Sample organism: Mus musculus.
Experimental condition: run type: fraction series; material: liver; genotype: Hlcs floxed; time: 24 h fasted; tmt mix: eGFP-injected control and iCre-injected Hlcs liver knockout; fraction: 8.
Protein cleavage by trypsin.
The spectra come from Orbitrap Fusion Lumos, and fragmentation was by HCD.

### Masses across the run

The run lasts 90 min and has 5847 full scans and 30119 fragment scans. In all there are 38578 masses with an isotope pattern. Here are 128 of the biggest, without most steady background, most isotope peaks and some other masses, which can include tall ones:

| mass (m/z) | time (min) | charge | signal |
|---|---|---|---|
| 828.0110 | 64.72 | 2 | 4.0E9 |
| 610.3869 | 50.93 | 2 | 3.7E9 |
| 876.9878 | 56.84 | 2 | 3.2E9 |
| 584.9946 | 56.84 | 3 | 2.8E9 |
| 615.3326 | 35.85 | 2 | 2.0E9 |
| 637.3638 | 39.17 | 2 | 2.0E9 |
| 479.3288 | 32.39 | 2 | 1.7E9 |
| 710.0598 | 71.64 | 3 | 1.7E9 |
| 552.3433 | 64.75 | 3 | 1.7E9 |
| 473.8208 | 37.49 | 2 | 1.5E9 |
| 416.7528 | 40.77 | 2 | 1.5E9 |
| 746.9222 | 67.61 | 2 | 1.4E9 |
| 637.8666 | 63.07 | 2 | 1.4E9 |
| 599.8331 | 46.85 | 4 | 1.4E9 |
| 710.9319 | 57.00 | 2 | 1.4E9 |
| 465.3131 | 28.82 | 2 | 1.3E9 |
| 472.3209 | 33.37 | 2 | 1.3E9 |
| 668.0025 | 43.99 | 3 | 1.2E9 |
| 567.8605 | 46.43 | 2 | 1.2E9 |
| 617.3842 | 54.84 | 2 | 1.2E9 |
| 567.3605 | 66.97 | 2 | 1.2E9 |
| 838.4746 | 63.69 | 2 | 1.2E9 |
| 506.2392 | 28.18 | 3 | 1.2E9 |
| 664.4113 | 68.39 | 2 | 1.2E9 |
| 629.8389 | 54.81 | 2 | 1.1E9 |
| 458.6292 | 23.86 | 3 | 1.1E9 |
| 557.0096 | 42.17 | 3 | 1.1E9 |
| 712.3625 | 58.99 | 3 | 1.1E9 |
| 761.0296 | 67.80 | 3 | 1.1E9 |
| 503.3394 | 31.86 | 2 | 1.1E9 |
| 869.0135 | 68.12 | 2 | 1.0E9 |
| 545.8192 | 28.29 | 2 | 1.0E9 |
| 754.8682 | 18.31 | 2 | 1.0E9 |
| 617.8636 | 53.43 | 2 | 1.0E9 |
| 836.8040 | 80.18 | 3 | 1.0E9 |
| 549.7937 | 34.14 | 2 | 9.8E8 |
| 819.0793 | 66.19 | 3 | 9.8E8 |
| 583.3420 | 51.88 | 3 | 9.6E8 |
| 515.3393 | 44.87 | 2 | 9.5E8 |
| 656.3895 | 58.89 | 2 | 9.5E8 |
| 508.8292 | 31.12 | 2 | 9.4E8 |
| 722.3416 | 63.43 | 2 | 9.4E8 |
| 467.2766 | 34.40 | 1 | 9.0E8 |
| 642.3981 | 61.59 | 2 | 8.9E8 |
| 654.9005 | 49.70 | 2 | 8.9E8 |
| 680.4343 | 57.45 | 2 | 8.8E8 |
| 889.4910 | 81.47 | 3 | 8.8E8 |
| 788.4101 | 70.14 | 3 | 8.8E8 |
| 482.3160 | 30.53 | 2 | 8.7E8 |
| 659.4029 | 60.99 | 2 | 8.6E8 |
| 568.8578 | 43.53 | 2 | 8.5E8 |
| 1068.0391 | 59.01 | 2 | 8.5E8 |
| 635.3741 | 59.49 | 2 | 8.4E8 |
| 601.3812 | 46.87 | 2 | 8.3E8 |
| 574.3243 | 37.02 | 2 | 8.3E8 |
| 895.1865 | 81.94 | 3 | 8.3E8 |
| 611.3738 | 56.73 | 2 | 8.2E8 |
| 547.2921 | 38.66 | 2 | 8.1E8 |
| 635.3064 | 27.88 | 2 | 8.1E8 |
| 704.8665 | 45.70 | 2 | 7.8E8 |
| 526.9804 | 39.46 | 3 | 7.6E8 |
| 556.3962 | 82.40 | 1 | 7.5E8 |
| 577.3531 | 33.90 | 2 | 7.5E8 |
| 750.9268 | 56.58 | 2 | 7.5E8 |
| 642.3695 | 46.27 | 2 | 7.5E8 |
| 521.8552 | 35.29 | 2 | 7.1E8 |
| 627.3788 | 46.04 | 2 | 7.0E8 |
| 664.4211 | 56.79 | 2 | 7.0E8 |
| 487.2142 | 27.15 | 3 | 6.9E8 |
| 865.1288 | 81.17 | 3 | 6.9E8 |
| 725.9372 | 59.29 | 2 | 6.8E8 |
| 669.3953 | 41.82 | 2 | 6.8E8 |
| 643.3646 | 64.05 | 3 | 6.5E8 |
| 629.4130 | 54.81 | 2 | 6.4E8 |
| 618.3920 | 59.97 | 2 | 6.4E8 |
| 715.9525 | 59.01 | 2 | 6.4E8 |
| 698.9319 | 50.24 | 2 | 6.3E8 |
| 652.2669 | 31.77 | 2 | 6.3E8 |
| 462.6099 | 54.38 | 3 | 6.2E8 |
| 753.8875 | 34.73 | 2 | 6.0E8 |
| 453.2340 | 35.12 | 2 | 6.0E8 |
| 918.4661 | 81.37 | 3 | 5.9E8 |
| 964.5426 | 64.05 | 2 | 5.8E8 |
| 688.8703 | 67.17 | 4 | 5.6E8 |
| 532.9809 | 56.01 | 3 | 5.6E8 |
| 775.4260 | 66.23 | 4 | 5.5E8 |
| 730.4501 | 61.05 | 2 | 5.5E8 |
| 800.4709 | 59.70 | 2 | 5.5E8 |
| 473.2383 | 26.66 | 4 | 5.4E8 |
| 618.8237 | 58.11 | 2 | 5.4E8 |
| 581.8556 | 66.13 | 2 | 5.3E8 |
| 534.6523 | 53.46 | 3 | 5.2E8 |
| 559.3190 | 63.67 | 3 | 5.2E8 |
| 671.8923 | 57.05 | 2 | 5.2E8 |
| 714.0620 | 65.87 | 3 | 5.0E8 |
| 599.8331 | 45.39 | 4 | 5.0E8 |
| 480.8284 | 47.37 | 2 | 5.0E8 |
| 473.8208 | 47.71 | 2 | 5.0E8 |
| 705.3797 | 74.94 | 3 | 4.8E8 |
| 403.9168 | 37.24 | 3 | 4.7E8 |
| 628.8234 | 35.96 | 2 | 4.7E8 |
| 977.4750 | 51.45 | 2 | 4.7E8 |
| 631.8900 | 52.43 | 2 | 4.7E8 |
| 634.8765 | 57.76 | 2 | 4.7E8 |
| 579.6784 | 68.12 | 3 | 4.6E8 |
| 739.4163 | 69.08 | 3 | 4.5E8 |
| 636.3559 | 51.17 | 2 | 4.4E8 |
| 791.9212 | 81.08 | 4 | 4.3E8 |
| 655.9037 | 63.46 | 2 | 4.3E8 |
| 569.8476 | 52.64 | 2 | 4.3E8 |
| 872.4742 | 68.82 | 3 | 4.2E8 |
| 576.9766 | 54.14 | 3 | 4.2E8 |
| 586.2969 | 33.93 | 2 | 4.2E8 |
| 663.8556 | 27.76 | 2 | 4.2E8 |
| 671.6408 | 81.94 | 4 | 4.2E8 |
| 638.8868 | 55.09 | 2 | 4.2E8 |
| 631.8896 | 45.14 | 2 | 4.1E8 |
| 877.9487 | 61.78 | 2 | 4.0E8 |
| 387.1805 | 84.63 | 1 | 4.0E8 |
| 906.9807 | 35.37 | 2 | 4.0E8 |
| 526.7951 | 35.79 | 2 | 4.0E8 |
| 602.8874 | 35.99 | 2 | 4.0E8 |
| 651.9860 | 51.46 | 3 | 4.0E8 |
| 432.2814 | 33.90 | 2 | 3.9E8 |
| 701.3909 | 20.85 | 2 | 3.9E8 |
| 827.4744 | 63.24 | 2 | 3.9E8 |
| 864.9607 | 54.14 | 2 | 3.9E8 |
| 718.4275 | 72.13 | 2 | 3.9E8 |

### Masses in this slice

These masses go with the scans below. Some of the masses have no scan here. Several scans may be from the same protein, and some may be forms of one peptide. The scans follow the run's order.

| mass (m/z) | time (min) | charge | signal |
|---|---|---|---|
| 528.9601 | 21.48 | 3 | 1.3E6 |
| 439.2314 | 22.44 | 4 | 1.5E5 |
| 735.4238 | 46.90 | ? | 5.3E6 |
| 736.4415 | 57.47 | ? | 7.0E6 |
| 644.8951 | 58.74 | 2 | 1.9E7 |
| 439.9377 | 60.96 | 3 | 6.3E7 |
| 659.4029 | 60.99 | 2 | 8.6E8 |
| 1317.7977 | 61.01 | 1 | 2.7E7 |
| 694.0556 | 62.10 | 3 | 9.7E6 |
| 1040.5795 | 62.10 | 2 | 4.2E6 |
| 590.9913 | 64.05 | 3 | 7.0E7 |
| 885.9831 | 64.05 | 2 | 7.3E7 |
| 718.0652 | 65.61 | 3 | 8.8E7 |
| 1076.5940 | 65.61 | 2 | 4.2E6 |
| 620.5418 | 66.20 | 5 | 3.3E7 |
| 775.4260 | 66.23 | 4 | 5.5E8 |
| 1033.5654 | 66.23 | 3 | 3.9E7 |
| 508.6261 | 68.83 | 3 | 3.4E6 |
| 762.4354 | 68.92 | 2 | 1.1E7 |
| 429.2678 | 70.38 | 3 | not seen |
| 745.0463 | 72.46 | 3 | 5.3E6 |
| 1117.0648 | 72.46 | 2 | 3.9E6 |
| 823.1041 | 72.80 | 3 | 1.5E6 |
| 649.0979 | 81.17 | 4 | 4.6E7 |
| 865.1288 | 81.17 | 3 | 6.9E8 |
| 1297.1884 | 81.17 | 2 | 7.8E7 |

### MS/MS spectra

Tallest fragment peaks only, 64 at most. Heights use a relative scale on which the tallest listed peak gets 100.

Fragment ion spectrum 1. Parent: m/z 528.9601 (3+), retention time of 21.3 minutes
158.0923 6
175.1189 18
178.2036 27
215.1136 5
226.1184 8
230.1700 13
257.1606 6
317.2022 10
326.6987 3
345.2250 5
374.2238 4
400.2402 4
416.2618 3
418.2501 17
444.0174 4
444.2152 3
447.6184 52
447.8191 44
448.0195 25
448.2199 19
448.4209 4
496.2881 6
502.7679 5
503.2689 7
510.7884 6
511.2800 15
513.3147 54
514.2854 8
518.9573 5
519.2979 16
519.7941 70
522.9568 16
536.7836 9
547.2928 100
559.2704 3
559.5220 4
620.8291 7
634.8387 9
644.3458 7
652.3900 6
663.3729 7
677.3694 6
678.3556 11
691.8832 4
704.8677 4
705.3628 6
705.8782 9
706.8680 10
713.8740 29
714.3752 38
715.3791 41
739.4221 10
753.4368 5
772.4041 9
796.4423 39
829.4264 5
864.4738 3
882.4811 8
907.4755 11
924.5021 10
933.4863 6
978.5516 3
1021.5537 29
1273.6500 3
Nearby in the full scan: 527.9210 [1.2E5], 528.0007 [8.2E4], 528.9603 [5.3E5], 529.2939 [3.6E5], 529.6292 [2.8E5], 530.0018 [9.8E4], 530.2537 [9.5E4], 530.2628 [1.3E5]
Explained peaks: 175.1189 y1, 345.2250 y3, 416.2618 y4, 513.3147 y5, 257.1606 y5^2+, 519.7941 y10^2+, 634.8387 y12^2+, 317.2022 b1, 418.2501 b2, 547.2928 b3, 644.3458 b4, 772.4041 b5, 829.4264 b6, 536.7836 b8^2+, 620.8291 b10^2+, 677.3694 b11^2+, 705.8782 b12^2+, 158.0923 y1-17, 215.1136 y2-17, 496.2881 y5-17, 652.3900 y6-17, 326.6987 y6-17^2+, 739.4221 y7-17, 796.4423 y8-17, 924.5021 y9-17, 1021.5537 y10-17, 510.7884 y10-18^2+, 511.2800 y10-17^2+, 400.2402 b2-18, 519.2979 a3, 522.9568 parent-18^3+, 226.1184 int. PQ, 230.1700 intact tag
Leading candidate: [+229.1629]-STEPQGSRPALGR
Match probability: 99%
Next best: -
Source protein: START domain-containing protein 10 (Stard10, Q9JMD3)

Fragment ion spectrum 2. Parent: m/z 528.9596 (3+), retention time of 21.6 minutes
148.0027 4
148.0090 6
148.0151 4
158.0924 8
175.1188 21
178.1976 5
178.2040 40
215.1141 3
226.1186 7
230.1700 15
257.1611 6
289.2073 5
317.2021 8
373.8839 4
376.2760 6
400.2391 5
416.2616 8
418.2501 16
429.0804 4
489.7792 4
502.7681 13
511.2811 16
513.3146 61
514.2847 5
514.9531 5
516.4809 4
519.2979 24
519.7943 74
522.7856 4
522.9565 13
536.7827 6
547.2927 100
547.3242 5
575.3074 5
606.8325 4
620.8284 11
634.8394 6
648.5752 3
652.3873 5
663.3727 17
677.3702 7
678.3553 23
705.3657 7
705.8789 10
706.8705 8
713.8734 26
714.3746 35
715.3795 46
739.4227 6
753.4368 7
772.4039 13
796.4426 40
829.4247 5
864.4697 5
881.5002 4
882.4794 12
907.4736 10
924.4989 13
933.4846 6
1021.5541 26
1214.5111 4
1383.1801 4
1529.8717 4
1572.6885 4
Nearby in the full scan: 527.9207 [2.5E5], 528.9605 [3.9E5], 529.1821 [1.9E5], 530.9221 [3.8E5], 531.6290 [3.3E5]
The same precursor as scan 1 and at about the same time. Recurring here: that scan's b11^2+, b12^2+, y1, y4, y5, y5^2+, y10^2+ and y12^2+.
Explained peaks: 175.1188 y1, 416.2616 y4, 513.3146 y5, 257.1611 y5^2+, 519.7943 y10^2+, 634.8394 y12^2+, 317.2021 b1, 418.2501 b2, 547.2927 b3, 772.4039 b5, 829.4247 b6, 536.7827 b8^2+, 620.8284 b10^2+, 677.3702 b11^2+, 705.8789 b12^2+, 158.0924 y1-17, 215.1141 y2-17, 652.3873 y6-17, 739.4227 y7-17, 796.4426 y8-17, 924.4989 y9-17, 1021.5541 y10-17, 511.2811 y10-17^2+, 575.3074 y11-18^2+, 400.2391 b2-18, 289.2073 a1, 519.2979 a3, 522.9565 parent-18^3+, 226.1186 int. PQ, 230.1700 intact tag
Leading candidate: [+229.1629]-STEPQGSRPALGR
Match probability: 99%
Next best: -
Source protein: START domain-containing protein 10 (Stard10, Q9JMD3)

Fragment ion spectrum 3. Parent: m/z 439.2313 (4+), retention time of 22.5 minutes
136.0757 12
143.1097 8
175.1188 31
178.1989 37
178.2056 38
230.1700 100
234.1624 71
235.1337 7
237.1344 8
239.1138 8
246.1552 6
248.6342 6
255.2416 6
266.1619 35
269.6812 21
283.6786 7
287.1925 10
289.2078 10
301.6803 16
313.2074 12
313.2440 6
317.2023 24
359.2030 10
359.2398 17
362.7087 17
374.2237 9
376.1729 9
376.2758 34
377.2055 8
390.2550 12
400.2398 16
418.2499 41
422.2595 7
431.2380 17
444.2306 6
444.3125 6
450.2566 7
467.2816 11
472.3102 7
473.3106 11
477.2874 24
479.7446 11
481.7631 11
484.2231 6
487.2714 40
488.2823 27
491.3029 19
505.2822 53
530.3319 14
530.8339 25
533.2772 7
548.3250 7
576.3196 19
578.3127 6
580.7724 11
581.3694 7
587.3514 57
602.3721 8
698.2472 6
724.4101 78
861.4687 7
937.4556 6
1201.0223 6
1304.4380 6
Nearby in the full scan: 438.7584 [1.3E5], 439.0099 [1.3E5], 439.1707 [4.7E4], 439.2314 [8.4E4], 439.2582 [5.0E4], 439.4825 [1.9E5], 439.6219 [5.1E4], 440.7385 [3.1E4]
Explained peaks: 175.1188 y1, 246.1552 y2, 359.2398 y3, 488.2823 y4, 587.3514 y5, 724.4101 y6, 362.7087 y6^2+, 861.4687 y7, 431.2380 y7^2+, 481.7631 y8^2+, 317.2023 b1, 418.2499 b2, 505.2822 b3, 576.3196 b4, 400.2398 b2-18, 487.2714 b3-18, 289.2078 a1, 390.2550 a2, 477.2874 a3, 548.3250 a4, 237.1344 int. HV, 239.1138 int. TH, 376.1729 int. THH, 230.1700 intact tag
Leading candidate: [+229.1629]-STSATDTHHVELAR
Match probability: 99%
Next best: -
Source protein: Branched-chain alpha-ketoacid dehydrogenase kinase (Bckdk, O55028)

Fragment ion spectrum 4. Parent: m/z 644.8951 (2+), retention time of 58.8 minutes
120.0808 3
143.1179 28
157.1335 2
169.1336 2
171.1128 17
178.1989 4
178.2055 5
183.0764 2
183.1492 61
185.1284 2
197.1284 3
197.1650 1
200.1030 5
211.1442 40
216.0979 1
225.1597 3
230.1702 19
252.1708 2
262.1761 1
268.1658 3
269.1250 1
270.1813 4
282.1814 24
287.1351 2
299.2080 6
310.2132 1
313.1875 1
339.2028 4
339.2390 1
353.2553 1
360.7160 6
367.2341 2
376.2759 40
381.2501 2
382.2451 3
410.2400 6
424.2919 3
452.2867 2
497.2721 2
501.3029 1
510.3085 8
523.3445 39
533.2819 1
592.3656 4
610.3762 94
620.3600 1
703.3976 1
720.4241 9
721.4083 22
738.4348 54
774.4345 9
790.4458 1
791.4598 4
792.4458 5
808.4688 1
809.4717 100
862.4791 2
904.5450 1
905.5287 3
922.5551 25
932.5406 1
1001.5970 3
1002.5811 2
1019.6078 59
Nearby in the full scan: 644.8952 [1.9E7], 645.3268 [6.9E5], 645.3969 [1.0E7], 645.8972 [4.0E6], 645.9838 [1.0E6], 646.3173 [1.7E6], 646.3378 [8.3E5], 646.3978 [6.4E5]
Explained peaks: 376.2759 y1, 523.3445 y2, 610.3762 y3, 738.4348 y4, 809.4717 y5, 922.5551 y6, 1019.6078 y7, 510.3085 y7^2+, 171.1128 b2, 270.1813 b3, 367.2341 b4, 592.3656 y3-18, 720.4241 y4-18, 721.4083 y4-17, 791.4598 y5-18, 792.4458 y5-17, 904.5450 y6-18, 905.5287 y6-17, 1001.5970 y7-18, 1002.5811 y7-17, 501.3029 y7-18^2+, 252.1708 b3-18, 143.1179 a2, 339.2390 a4, 157.1335 int. LA-28, 169.1336 int. VP-28, 183.1492 int. PL-28, 185.1284 int. LA, 197.1284 int. VP, 200.1030 int. AQ, 211.1442 int. PL, 216.0979 int. QS, 269.1250 int. AQS-18, 282.1814 int. PLA, 287.1351 int. AQS, 310.2132 int. IVP, 313.1875 int. LAQ, 381.2501 int. VPLA, 410.2400 int. PLAQ, 497.2721 int. PLAQS, 120.0808 imm. F, 230.1702 intact tag
Leading candidate: GIVPLAQSFK[+229.1629]
Match probability: 99%
Next best: -
Source protein: Aldo-keto reductase family 1 member C13 (Akr1c13, Q8VC28)

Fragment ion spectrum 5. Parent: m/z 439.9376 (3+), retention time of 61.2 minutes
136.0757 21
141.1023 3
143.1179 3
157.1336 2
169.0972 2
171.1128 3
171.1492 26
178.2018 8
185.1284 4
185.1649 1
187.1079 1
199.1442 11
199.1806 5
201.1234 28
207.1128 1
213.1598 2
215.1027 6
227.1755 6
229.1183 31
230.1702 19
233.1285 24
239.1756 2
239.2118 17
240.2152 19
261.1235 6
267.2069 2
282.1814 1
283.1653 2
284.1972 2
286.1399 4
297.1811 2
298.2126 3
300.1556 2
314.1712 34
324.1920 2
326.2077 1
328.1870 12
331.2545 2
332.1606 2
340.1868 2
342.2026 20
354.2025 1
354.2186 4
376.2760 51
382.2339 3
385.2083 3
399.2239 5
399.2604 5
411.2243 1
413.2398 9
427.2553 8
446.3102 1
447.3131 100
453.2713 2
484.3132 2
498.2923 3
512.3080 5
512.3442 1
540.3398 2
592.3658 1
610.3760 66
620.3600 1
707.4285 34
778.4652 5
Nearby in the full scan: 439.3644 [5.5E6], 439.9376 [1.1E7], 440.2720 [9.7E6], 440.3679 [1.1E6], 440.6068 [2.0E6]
Explained peaks: 376.2760 y1, 447.3131 y2, 610.3760 y3, 707.4285 y4, 354.2186 y4^2+, 778.4652 y5, 199.1442 b2, 314.1712 b3, 427.2553 b4, 540.3398 b5, 592.3658 y3-18, 297.1811 y3-17^2+, 171.1492 a2, 399.2604 a4, 512.3442 a5, 141.1023 int. AP-28, 157.1336 int. LA-28, 169.0972 int. AP, 185.1284 int. LA, 187.1079 int. VD-28, 199.1806 int. LL-28, 201.1234 int. DL-28, 215.1027 int. VD, 227.1755 int. LL, 229.1183 int. DL, 233.1285 int. PY-28, 261.1235 int. PY, 282.1814 int. LAP, 298.2126 int. LLA, 328.1870 int. VDL, 332.1606 int. APY, 342.2026 int. DLL, 413.2398 int. DLLA, 136.0757 imm. Y, 230.1702 intact tag
Leading candidate: VVDLLAPYAK[+229.1629]
Match probability: 99%
Next best: -
Source protein: ATP synthase F(1) complex catalytic subunit beta, mitochondrial (Atp5f1b, P56480)

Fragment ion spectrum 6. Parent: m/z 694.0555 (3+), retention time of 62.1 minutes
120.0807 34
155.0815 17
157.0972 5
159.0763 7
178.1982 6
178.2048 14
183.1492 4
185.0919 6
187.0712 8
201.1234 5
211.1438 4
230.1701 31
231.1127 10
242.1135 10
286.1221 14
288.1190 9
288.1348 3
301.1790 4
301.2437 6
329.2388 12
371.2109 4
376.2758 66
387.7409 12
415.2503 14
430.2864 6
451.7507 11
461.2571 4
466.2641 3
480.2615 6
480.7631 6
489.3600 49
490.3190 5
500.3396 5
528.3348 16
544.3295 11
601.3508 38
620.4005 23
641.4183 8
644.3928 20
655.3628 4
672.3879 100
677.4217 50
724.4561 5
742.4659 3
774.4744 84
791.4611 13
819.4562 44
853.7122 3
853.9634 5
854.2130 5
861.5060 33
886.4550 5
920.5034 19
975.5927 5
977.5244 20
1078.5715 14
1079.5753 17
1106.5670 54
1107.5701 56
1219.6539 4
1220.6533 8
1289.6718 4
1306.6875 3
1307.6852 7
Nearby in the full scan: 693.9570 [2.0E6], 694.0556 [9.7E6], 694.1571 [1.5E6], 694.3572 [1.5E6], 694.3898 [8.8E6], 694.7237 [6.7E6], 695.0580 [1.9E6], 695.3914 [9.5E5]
Explained peaks: 376.2758 y1, 489.3600 y2, 620.4005 y3, 677.4217 y4, 774.4744 y5, 387.7409 y5^2+, 861.5060 y6, 329.2388 b1, 430.2864 b2, 544.3295 b3, 601.3508 b4, 672.3879 b5, 819.4562 b6, 920.5034 b7, 977.5244 b8, 1106.5670 b9, 1219.6539 b10, 1306.6875 b11, 655.3628 b5-17, 301.2437 a1, 644.3928 a5, 791.4611 a6, 1078.5715 a9, 155.0815 int. PG, 157.0972 int. SP-28, 159.0763 int. TG, 185.0919 int. SP, 187.0712 int. GE, 201.1234 int. IS, 242.1135 int. SPG, 286.1221 int. PGM, 288.1190 int. TGE, 120.0807 imm. F, 230.1701 intact tag, 1079.5753 a9 isotope, 1107.5701 b9 isotope
Leading candidate: [+229.1629]-VTNGAFTGEISPGMIK[+229.1629]
Match probability: 99%
Next best: -
Source protein: Triosephosphate isomerase (Tpi1, P17751)

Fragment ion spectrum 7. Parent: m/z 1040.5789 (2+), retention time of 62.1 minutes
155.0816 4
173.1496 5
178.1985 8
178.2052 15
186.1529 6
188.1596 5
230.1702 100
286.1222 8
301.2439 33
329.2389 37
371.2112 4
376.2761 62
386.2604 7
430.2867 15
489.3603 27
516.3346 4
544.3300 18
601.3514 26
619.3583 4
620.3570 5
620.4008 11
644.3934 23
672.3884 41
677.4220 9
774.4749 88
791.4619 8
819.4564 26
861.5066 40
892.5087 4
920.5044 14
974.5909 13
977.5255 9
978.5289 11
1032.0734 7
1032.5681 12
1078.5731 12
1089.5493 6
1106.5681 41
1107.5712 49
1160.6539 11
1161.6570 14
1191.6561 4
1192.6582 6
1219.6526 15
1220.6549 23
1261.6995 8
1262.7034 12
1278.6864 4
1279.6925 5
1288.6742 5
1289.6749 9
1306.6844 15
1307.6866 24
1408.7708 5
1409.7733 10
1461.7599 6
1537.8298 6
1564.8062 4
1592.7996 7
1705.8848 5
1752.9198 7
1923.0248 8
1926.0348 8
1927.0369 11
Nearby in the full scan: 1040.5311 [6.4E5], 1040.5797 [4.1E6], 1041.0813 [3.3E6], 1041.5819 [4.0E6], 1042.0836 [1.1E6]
The same neutral mass as scan 6, at another charge and at about the same time. The peaks in common include that scan's b10, b11, y1, y2, y3, y4, y5 and y6.
Explained peaks: 376.2761 y1, 489.3603 y2, 620.4008 y3, 677.4220 y4, 774.4749 y5, 861.5066 y6, 974.5909 y7, 1160.6539 y9, 1261.6995 y10, 1408.7708 y11, 329.2389 b1, 430.2867 b2, 544.3300 b3, 601.3514 b4, 672.3884 b5, 819.4564 b6, 920.5044 b7, 977.5255 b8, 1106.5681 b9, 1219.6526 b10, 1306.6844 b11, 1089.5493 b9-17, 1288.6742 b11-18, 301.2439 a1, 516.3346 a3, 644.3934 a5, 791.4619 a6, 892.5087 a7, 1078.5731 a9, 1191.6561 a10, 1278.6864 a11, 1032.0734 parent-17^2+, 155.0816 int. PG, 286.1222 int. PGM, 230.1702 intact tag, 978.5289 b8 isotope, 1032.5681 parent-17^2+ isotope, 1107.5712 b9 isotope, 1161.6570 y9 isotope, 1192.6582 a10 isotope, 1262.7034 y10 isotope, 1279.6925 a11 isotope
Leading candidate: [+229.1629]-VTNGAFTGEISPGMIK[+229.1629]
Match probability: 99%
Next best: -
Source protein: Triosephosphate isomerase (Tpi1, P17751)

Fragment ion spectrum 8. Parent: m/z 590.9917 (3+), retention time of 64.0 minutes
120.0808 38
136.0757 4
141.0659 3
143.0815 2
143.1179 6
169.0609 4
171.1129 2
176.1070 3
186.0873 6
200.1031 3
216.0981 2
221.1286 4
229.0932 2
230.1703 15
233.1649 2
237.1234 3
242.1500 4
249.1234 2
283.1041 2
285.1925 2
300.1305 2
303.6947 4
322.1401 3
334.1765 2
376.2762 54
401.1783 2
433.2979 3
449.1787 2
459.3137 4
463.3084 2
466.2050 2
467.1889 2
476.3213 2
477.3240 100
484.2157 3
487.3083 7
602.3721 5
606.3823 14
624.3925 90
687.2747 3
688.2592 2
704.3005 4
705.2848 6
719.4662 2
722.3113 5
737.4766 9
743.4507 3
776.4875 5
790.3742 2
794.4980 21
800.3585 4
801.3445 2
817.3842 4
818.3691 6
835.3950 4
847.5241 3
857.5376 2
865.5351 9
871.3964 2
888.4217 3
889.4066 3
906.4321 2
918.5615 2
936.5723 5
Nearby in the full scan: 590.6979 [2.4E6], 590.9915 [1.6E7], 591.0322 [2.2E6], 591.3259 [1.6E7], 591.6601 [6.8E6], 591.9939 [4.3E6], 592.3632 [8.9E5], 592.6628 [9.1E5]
Explained peaks: 376.2762 y1, 477.3240 y2, 624.3925 y3, 737.4766 y4, 794.4980 y5, 865.5351 y6, 936.5723 y7, 186.0873 b2, 300.1305 b3, 401.1783 b4, 722.3113 b7, 835.3950 b8, 906.4321 b9, 459.3137 y2-18, 606.3823 y3-18, 303.6947 y3-18^2+, 719.4662 y4-18, 776.4875 y5-18, 847.5241 y6-18, 918.5615 y7-18, 169.0609 b2-17, 283.1041 b3-17, 484.2157 b5-18, 704.3005 b7-18, 705.2848 b7-17, 817.3842 b8-18, 818.3691 b8-17, 888.4217 b9-18, 889.4066 b9-17, 143.0815 int. AA, 143.1179 int. GL-28, 171.1129 int. GL, 200.1031 int. AAG, 216.0981 int. NT, 221.1286 int. FT-28, 229.0932 int. NN, 242.1500 int. GLA, 249.1234 int. FT, 322.1401 int. TYG, 334.1765 int. YGL, 120.0808 imm. F, 136.0757 imm. Y, 230.1703 intact tag
Leading candidate: ANNTTYGLAAGLFTK[+229.1629]
Match probability: 99%
Next best: -
Source protein: Aldehyde dehydrogenase 1A1 (Aldh1a1, P24549)

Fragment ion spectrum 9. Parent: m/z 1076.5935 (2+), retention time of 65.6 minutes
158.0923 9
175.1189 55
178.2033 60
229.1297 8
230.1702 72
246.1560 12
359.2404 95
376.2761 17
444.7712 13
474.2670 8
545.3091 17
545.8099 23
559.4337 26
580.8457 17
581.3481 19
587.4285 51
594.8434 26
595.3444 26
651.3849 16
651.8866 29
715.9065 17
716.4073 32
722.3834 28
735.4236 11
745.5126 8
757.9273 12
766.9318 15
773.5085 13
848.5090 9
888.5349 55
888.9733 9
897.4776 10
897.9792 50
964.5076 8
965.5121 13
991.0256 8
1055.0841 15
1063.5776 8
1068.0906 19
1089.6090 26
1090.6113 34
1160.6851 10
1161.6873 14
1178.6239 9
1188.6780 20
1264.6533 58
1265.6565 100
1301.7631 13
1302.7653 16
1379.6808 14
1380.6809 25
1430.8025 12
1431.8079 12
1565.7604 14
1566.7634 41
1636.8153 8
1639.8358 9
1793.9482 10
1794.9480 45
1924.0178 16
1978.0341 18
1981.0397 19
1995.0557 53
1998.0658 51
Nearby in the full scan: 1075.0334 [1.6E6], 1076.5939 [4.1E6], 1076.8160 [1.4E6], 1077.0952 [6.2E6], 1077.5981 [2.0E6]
Explained peaks: 175.1189 y1, 246.1560 y2, 359.2404 y3, 474.2670 y4, 722.3834 y6, 964.5076 y8, 1063.5776 y9, 1264.6533 y11, 1379.6808 y12, 1565.7604 y13, 587.4285 b1, 773.5085 b2, 888.5349 b3, 1089.6090 b5, 1188.6780 b6, 1301.7631 b7, 651.3849 b7^2+, 1430.8025 b8, 715.9065 b8^2+, 1793.9482 b11, 897.4776 b11^2+, 158.0923 y1-17, 229.1297 y2-17, 559.4337 a1, 745.5126 a2, 1160.6851 a6, 1068.0906 parent-17^2+, 230.1702 intact tag, 1090.6113 b5 isotope, 1161.6873 a6 isotope, 1302.7653 b7 isotope, 1431.8079 b8 isotope
Leading candidate: [+229.1629]-K[+229.1629]WDSNVIETFDIAR
Match probability: 99%
Next best: -
Source protein: START domain-containing protein 10 (Stard10, Q9JMD3)

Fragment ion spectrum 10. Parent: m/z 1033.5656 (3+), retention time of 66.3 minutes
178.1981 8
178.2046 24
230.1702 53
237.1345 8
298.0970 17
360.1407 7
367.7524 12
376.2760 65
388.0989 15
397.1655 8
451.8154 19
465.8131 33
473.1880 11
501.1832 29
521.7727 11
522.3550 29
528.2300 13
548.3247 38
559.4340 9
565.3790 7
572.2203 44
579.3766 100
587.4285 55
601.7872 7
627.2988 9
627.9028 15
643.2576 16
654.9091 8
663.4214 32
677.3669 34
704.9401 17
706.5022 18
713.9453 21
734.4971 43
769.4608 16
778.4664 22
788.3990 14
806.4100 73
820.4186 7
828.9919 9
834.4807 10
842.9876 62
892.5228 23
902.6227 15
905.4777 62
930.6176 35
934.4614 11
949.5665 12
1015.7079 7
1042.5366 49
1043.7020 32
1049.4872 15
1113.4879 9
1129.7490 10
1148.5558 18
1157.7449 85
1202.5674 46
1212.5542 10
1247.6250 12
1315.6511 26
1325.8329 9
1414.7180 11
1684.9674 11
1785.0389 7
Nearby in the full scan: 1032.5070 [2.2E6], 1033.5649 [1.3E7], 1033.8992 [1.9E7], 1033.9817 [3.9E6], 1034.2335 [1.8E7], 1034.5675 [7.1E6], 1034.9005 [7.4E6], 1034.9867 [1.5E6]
Explained peaks: 376.2760 y1, 548.3247 y3, 677.3669 y4, 806.4100 y5, 905.4777 y6, 1042.5366 y7, 521.7727 y7^2+, 1202.5674 y8, 601.7872 y8^2+, 1315.6511 y9, 1414.7180 y10, 587.4285 b1, 734.4971 b2, 367.7524 b2^2+, 930.6176 b4, 465.8131 b4^2+, 1043.7020 b5, 522.3550 b5^2+, 1157.7449 b6, 579.3766 b6^2+, 627.9028 b7^2+, 1325.8329 b8, 663.4214 b8^2+, 713.9453 b9^2+, 778.4664 b10^2+, 1684.9674 b11, 842.9876 b11^2+, 892.5228 b12^2+, 788.3990 y5-18, 1247.6250 y20-18^2+, 654.9091 b8-17^2+, 704.9401 b9-18^2+, 769.4608 b10-18^2+, 834.4807 b11-17^2+, 559.4340 a1, 706.5022 a2, 902.6227 a4, 1015.7079 a5, 1129.7490 a6, 237.1345 int. HV, 298.0970 int. C[+57.0215]H, 360.1407 int. TEE, 397.1655 int. C[+57.0215]HV, 528.2300 int. PATEE, 627.2988 int. PATEEV, 230.1702 intact tag
Leading candidate: [+229.1629]-K[+229.1629]FPVLNPATEEVIC[+57.0215]HVEEGDK[+229.1629]
Match probability: 99%
Next best: -
Source protein: Aldehyde dehydrogenase 1A1 (Aldh1a1, P24549) (or a close relative)

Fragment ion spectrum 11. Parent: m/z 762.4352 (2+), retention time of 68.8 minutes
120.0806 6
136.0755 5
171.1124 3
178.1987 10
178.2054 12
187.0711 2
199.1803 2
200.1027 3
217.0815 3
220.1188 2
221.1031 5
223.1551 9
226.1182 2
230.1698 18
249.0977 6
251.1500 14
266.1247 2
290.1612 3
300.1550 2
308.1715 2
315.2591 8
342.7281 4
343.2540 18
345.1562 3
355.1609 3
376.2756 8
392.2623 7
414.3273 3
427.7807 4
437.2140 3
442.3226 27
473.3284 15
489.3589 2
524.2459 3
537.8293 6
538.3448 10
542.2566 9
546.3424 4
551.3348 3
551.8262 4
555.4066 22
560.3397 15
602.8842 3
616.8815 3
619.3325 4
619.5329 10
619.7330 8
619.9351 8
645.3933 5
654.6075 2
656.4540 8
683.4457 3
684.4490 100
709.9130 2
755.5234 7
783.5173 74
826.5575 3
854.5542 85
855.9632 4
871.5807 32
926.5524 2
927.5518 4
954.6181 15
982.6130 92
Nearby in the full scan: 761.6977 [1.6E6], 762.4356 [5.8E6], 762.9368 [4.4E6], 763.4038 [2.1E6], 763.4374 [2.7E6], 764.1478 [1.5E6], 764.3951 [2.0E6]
Explained peaks: 542.2566 y5, 343.2540 b1, 442.3226 b2, 555.4066 b3, 684.4490 b4, 783.5173 b5, 854.5542 b6, 982.6130 b7, 560.3397 b8^2+, 616.8815 b9^2+, 645.3933 b10^2+, 709.9130 b11^2+, 217.0815 y2-18, 524.2459 y5-18, 551.3348 b8-18^2+, 551.8262 b8-17^2+, 315.2591 a1, 414.3273 a2, 656.4540 a4, 755.5234 a5, 826.5575 a6, 954.6181 a7, 171.1124 int. VA, 187.0711 int. GE, 200.1027 int. AQ, 223.1551 int. HL-28, 251.1500 int. HL, 266.1247 int. QH, 300.1550 int. EVA, 308.1715 int. HLG, 437.2140 int. HLGE, 230.1698 intact tag
Leading candidate: [+229.1629]-LVLEVAQHLGES
Match probability: 99%
Next best: -
Source protein: ATP synthase F(1) complex catalytic subunit beta, mitochondrial (Atp5f1b, P56480)

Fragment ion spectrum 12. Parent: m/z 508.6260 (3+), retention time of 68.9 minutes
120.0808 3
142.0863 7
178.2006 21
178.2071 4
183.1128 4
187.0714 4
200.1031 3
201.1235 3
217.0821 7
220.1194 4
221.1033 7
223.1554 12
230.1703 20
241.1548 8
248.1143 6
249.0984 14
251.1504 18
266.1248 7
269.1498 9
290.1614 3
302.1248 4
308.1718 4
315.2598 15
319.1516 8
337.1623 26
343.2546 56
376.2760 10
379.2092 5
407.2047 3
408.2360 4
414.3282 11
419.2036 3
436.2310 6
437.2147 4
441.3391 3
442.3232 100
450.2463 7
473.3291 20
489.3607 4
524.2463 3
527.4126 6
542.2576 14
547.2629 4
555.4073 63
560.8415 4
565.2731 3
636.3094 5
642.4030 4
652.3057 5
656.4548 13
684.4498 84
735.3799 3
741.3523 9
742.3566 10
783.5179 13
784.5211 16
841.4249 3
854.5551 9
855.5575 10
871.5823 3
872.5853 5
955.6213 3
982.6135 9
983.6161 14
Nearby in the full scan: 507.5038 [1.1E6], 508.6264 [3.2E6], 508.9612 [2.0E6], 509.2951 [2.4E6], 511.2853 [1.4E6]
Same neutral mass as scan 11, in a different charge state and at about the same time. Shared peaks include that scan's b1, b2, b3, b4, b5, b6, b7 and y5.
Explained peaks: 542.2576 y5, 741.3523 y7, 343.2546 b1, 442.3232 b2, 555.4073 b3, 684.4498 b4, 783.5179 b5, 854.5551 b6, 982.6135 b7, 217.0821 y2-18, 524.2463 y5-18, 652.3057 y6-18, 315.2598 a1, 414.3282 a2, 527.4126 a3, 656.4548 a4, 187.0714 int. GE, 200.1031 int. AQ, 223.1554 int. HL-28, 251.1504 int. HL, 266.1248 int. QH, 308.1718 int. HLG, 337.1623 int. AQH, 379.2092 int. QHL, 436.2310 int. VAQH, 437.2147 int. HLGE, 450.2463 int. AQHL, 230.1703 intact tag
Leading candidate: [+229.1629]-LVLEVAQHLGES
Match probability: 99%
Next best: -
Source protein: ATP synthase F(1) complex catalytic subunit beta, mitochondrial (Atp5f1b, P56480)

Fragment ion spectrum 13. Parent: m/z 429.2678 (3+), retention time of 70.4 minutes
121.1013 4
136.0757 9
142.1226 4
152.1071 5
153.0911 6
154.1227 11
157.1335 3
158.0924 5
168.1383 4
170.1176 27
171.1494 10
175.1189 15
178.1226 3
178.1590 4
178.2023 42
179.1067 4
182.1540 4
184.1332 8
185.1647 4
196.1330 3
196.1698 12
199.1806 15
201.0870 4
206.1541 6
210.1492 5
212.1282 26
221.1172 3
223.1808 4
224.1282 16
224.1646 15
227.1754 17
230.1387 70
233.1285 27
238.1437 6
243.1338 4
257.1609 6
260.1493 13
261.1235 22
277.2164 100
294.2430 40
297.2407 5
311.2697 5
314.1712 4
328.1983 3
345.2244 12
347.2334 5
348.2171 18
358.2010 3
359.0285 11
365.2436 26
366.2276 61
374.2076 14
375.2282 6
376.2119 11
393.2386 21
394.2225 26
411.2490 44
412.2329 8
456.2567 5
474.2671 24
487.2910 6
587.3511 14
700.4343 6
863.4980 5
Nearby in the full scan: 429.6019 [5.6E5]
Explained peaks: no assignments
Leading candidate: none found

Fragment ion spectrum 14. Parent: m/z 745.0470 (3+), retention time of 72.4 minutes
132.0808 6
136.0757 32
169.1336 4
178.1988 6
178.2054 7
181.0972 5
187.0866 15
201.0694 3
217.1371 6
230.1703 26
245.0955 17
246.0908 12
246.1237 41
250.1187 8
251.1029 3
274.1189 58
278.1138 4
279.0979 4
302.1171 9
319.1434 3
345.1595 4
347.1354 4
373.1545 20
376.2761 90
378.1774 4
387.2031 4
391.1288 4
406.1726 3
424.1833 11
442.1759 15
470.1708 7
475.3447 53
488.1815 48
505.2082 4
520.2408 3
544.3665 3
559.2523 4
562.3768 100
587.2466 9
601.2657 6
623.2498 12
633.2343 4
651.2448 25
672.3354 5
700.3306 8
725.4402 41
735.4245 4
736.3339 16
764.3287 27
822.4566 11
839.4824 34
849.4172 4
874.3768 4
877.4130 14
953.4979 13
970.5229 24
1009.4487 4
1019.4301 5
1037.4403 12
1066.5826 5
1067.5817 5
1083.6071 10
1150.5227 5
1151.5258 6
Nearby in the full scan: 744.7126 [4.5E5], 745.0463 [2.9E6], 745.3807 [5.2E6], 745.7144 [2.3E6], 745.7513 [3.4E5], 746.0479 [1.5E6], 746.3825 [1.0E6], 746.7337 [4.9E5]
Explained peaks: 376.2761 y1, 475.3447 y2, 562.3768 y3, 725.4402 y4, 839.4824 y5, 970.5229 y6, 1083.6071 y7, 274.1189 b2, 387.2031 b3, 874.3768 b8, 1037.4403 b9, 1150.5227 b10, 544.3665 y3-18, 822.4566 y5-17, 953.4979 y6-17, 1066.5826 y7-17, 1019.4301 b9-18, 246.1237 a2, 1009.4487 a9, 245.0955 int. PM[+15.9949], 246.0908 int. MN, 250.1187 int. NY-28, 251.1029 int. YS, 278.1138 int. NY, 279.0979 int. DY, 302.1171 int. PM[+15.9949]G, 373.1545 int. PM[+15.9949]GA, 391.1288 int. M[+15.9949]GAD, 488.1815 int. PM[+15.9949]GAD, 651.2448 int. PM[+15.9949]GADY, 136.0757 imm. Y, 230.1703 intact tag, 1067.5817 y7-17 isotope, 1151.5258 b10 isotope
Leading candidate: SWLPM[+15.9949]GADYIIMNYSVK[+229.1629]
Match probability: 95%
Next best: -
Source protein: START domain-containing protein 10 (Stard10, Q9JMD3)

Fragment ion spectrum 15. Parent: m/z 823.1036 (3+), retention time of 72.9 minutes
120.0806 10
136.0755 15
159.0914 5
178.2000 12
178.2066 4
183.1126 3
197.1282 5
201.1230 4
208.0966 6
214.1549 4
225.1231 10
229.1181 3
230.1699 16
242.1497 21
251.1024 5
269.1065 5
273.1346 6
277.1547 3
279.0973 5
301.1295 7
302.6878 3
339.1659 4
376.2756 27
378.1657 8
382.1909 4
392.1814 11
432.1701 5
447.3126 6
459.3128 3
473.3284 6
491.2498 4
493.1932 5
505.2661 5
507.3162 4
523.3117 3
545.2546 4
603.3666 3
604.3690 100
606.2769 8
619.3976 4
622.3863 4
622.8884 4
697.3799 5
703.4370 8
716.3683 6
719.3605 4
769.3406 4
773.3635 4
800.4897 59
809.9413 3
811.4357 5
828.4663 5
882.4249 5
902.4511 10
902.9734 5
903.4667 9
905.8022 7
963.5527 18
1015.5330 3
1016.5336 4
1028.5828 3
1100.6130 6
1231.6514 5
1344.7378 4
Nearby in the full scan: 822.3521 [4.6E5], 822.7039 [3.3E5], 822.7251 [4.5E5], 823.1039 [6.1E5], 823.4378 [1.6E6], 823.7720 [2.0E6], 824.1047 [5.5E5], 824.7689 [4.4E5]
Explained peaks: 376.2756 y1, 507.3162 y2, 604.3690 y3, 302.6878 y3^2+, 703.4370 y4, 800.4897 y5, 963.5527 y6, 1100.6130 y7, 1231.6514 y8, 1344.7378 y9, 242.1497 b2, 225.1231 b2-17, 214.1549 a2, 197.1282 int. PV, 201.1230 int. LD-28, 229.1181 int. LD, 251.1024 int. DY-28, 269.1065 int. MH, 273.1346 int. HY-28, 277.1547 int. LY, 279.0973 int. DY, 301.1295 int. HY, 378.1657 int. DYV, 382.1909 int. IMH, 392.1814 int. LDY, 432.1701 int. MHY, 491.2498 int. LDYV, 493.1932 int. DYVD, 505.2661 int. DLYI, 545.2546 int. YIMH, 136.0755 imm. Y, 230.1699 intact tag
Leading candidate: LQLDYVDLYIMHYPVPMK[+229.1629]
Match probability: 99%
Next best: -
Source protein: Aldo-keto reductase family 1 member C13 (Akr1c13, Q8VC28)

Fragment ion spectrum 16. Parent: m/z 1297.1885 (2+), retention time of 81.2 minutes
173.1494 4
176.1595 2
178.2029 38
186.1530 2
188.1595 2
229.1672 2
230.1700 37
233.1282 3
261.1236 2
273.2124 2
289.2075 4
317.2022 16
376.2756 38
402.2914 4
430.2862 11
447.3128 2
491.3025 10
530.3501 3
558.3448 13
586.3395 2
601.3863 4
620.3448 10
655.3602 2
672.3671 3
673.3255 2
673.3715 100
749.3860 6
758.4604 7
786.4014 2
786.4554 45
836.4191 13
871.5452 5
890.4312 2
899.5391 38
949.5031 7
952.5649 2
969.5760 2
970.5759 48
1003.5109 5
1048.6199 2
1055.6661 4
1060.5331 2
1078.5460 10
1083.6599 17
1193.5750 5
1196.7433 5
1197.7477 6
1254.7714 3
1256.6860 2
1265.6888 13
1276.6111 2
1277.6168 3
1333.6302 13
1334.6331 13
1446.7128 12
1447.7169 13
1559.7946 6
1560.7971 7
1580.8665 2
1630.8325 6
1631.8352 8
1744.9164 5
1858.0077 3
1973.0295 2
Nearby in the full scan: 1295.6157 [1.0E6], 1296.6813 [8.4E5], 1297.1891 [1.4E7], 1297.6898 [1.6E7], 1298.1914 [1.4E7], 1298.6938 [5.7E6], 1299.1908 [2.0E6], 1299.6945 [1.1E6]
Explained peaks: 376.2756 y1, 491.3025 y2, 620.3448 y3, 749.3860 y4, 836.4191 y5, 949.5031 y6, 1078.5460 y7, 1193.5750 y8, 317.2022 b1, 430.2862 b2, 558.3448 b3, 673.3715 b4, 786.4554 b5, 899.5391 b6, 970.5759 b7, 1083.6599 b8, 1196.7433 b9, 1060.5331 y7-18, 1276.6111 y9-64, 1333.6302 y10-64, 1446.7128 y11-64, 1559.7946 y12-64, 1630.8325 y13-64, 655.3602 b4-18, 952.5649 b7-18, 1580.8665 b13-64, 289.2075 a1, 402.2914 a2, 530.3501 a3, 758.4604 a5, 871.5452 a6, 1055.6661 a8, 230.1700 intact tag, 1197.7477 b9 isotope, 1277.6168 y9-64 isotope, 1334.6331 y10-64 isotope, 1447.7169 y11-64 isotope, 1560.7971 y12-64 isotope, 1631.8352 y13-64 isotope
Leading candidate: [+229.1629]-SLQDIIAILGM[+15.9949]DELSEEDK[+229.1629]
Match probability: 99%
Next best: -
Source protein: ATP synthase F(1) complex catalytic subunit beta, mitochondrial (Atp5f1b, P56480)

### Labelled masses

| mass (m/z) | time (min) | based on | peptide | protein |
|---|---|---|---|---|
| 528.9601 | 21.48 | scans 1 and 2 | [+229.1629]-STEPQGSRPALGR | Stard10 |
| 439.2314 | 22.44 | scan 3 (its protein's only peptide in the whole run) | [+229.1629]-STSATDTHHVELAR | Bckdk (rests on one peptide) |
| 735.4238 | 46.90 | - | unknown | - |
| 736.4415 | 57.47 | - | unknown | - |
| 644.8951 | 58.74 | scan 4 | GIVPLAQSFK[+229.1629] | Akr1c13 |
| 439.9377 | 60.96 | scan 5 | VVDLLAPYAK[+229.1629] | Atp5f1b |
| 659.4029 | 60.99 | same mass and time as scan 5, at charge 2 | VVDLLAPYAK[+229.1629] | Atp5f1b |
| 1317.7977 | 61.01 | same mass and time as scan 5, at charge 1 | VVDLLAPYAK[+229.1629] | Atp5f1b |
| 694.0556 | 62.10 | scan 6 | [+229.1629]-VTNGAFTGEISPGMIK[+229.1629] | Tpi1 |
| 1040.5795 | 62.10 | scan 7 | [+229.1629]-VTNGAFTGEISPGMIK[+229.1629] | Tpi1 |
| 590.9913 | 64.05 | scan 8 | ANNTTYGLAAGLFTK[+229.1629] | Aldh1a1 |
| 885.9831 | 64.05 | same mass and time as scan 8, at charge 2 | ANNTTYGLAAGLFTK[+229.1629] | Aldh1a1 |
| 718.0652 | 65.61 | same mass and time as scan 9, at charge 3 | [+229.1629]-K[+229.1629]WDSNVIETFDIAR | Stard10 |
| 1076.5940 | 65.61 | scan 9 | [+229.1629]-K[+229.1629]WDSNVIETFDIAR | Stard10 |
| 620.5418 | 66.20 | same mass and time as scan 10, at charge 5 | [+229.1629]-K[+229.1629]FPVLNPATEEVIC[+57.0215]HVEEGDK[+229.1629] | Aldh1a1 (or a close relative) |
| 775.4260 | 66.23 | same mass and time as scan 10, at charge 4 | [+229.1629]-K[+229.1629]FPVLNPATEEVIC[+57.0215]HVEEGDK[+229.1629] | Aldh1a1 (or a close relative) |
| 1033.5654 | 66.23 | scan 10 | [+229.1629]-K[+229.1629]FPVLNPATEEVIC[+57.0215]HVEEGDK[+229.1629] | Aldh1a1 (or a close relative) |
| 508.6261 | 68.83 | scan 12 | [+229.1629]-LVLEVAQHLGES | Atp5f1b |
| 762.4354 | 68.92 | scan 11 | [+229.1629]-LVLEVAQHLGES | Atp5f1b |
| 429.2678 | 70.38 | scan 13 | unknown | - |
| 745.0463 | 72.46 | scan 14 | SWLPM[+15.9949]GADYIIMNYSVK[+229.1629] | Stard10 |
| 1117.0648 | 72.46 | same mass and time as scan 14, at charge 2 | SWLPM[+15.9949]GADYIIMNYSVK[+229.1629] | Stard10 |
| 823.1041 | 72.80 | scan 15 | LQLDYVDLYIMHYPVPMK[+229.1629] | Akr1c13 |
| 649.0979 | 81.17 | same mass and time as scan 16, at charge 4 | [+229.1629]-SLQDIIAILGM[+15.9949]DELSEEDK[+229.1629] | Atp5f1b |
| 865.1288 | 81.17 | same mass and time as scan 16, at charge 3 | [+229.1629]-SLQDIIAILGM[+15.9949]DELSEEDK[+229.1629] | Atp5f1b |
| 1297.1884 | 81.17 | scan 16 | [+229.1629]-SLQDIIAILGM[+15.9949]DELSEEDK[+229.1629] | Atp5f1b |

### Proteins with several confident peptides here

- Scans 1, 2, 9 and 14: 3 peptides of START domain-containing protein 10 (Stard10, Q9JMD3). These scans cover residues 7-19, 94-107 and 135-151 of its 291 residues.
- Scans 4 and 15: 2 peptides of Aldo-keto reductase family 1 member C13 (Akr1c13, Q8VC28). These scans cover residues 106-123 and 264-273 of its 323 residues.
- Scans 5, 11, 12 and 16: 3 peptides of ATP synthase F(1) complex catalytic subunit beta, mitochondrial (Atp5f1b, P56480). These scans cover residues 95-106, 189-198 and 433-451 of its 529 residues.
- Scans 8 and 10: 2 peptides of Aldehyde dehydrogenase 1A1 (Aldh1a1, P24549). These scans cover residues 37-57 and 421-435 of its 501 residues. 1 of the peptides could also come from a close relative.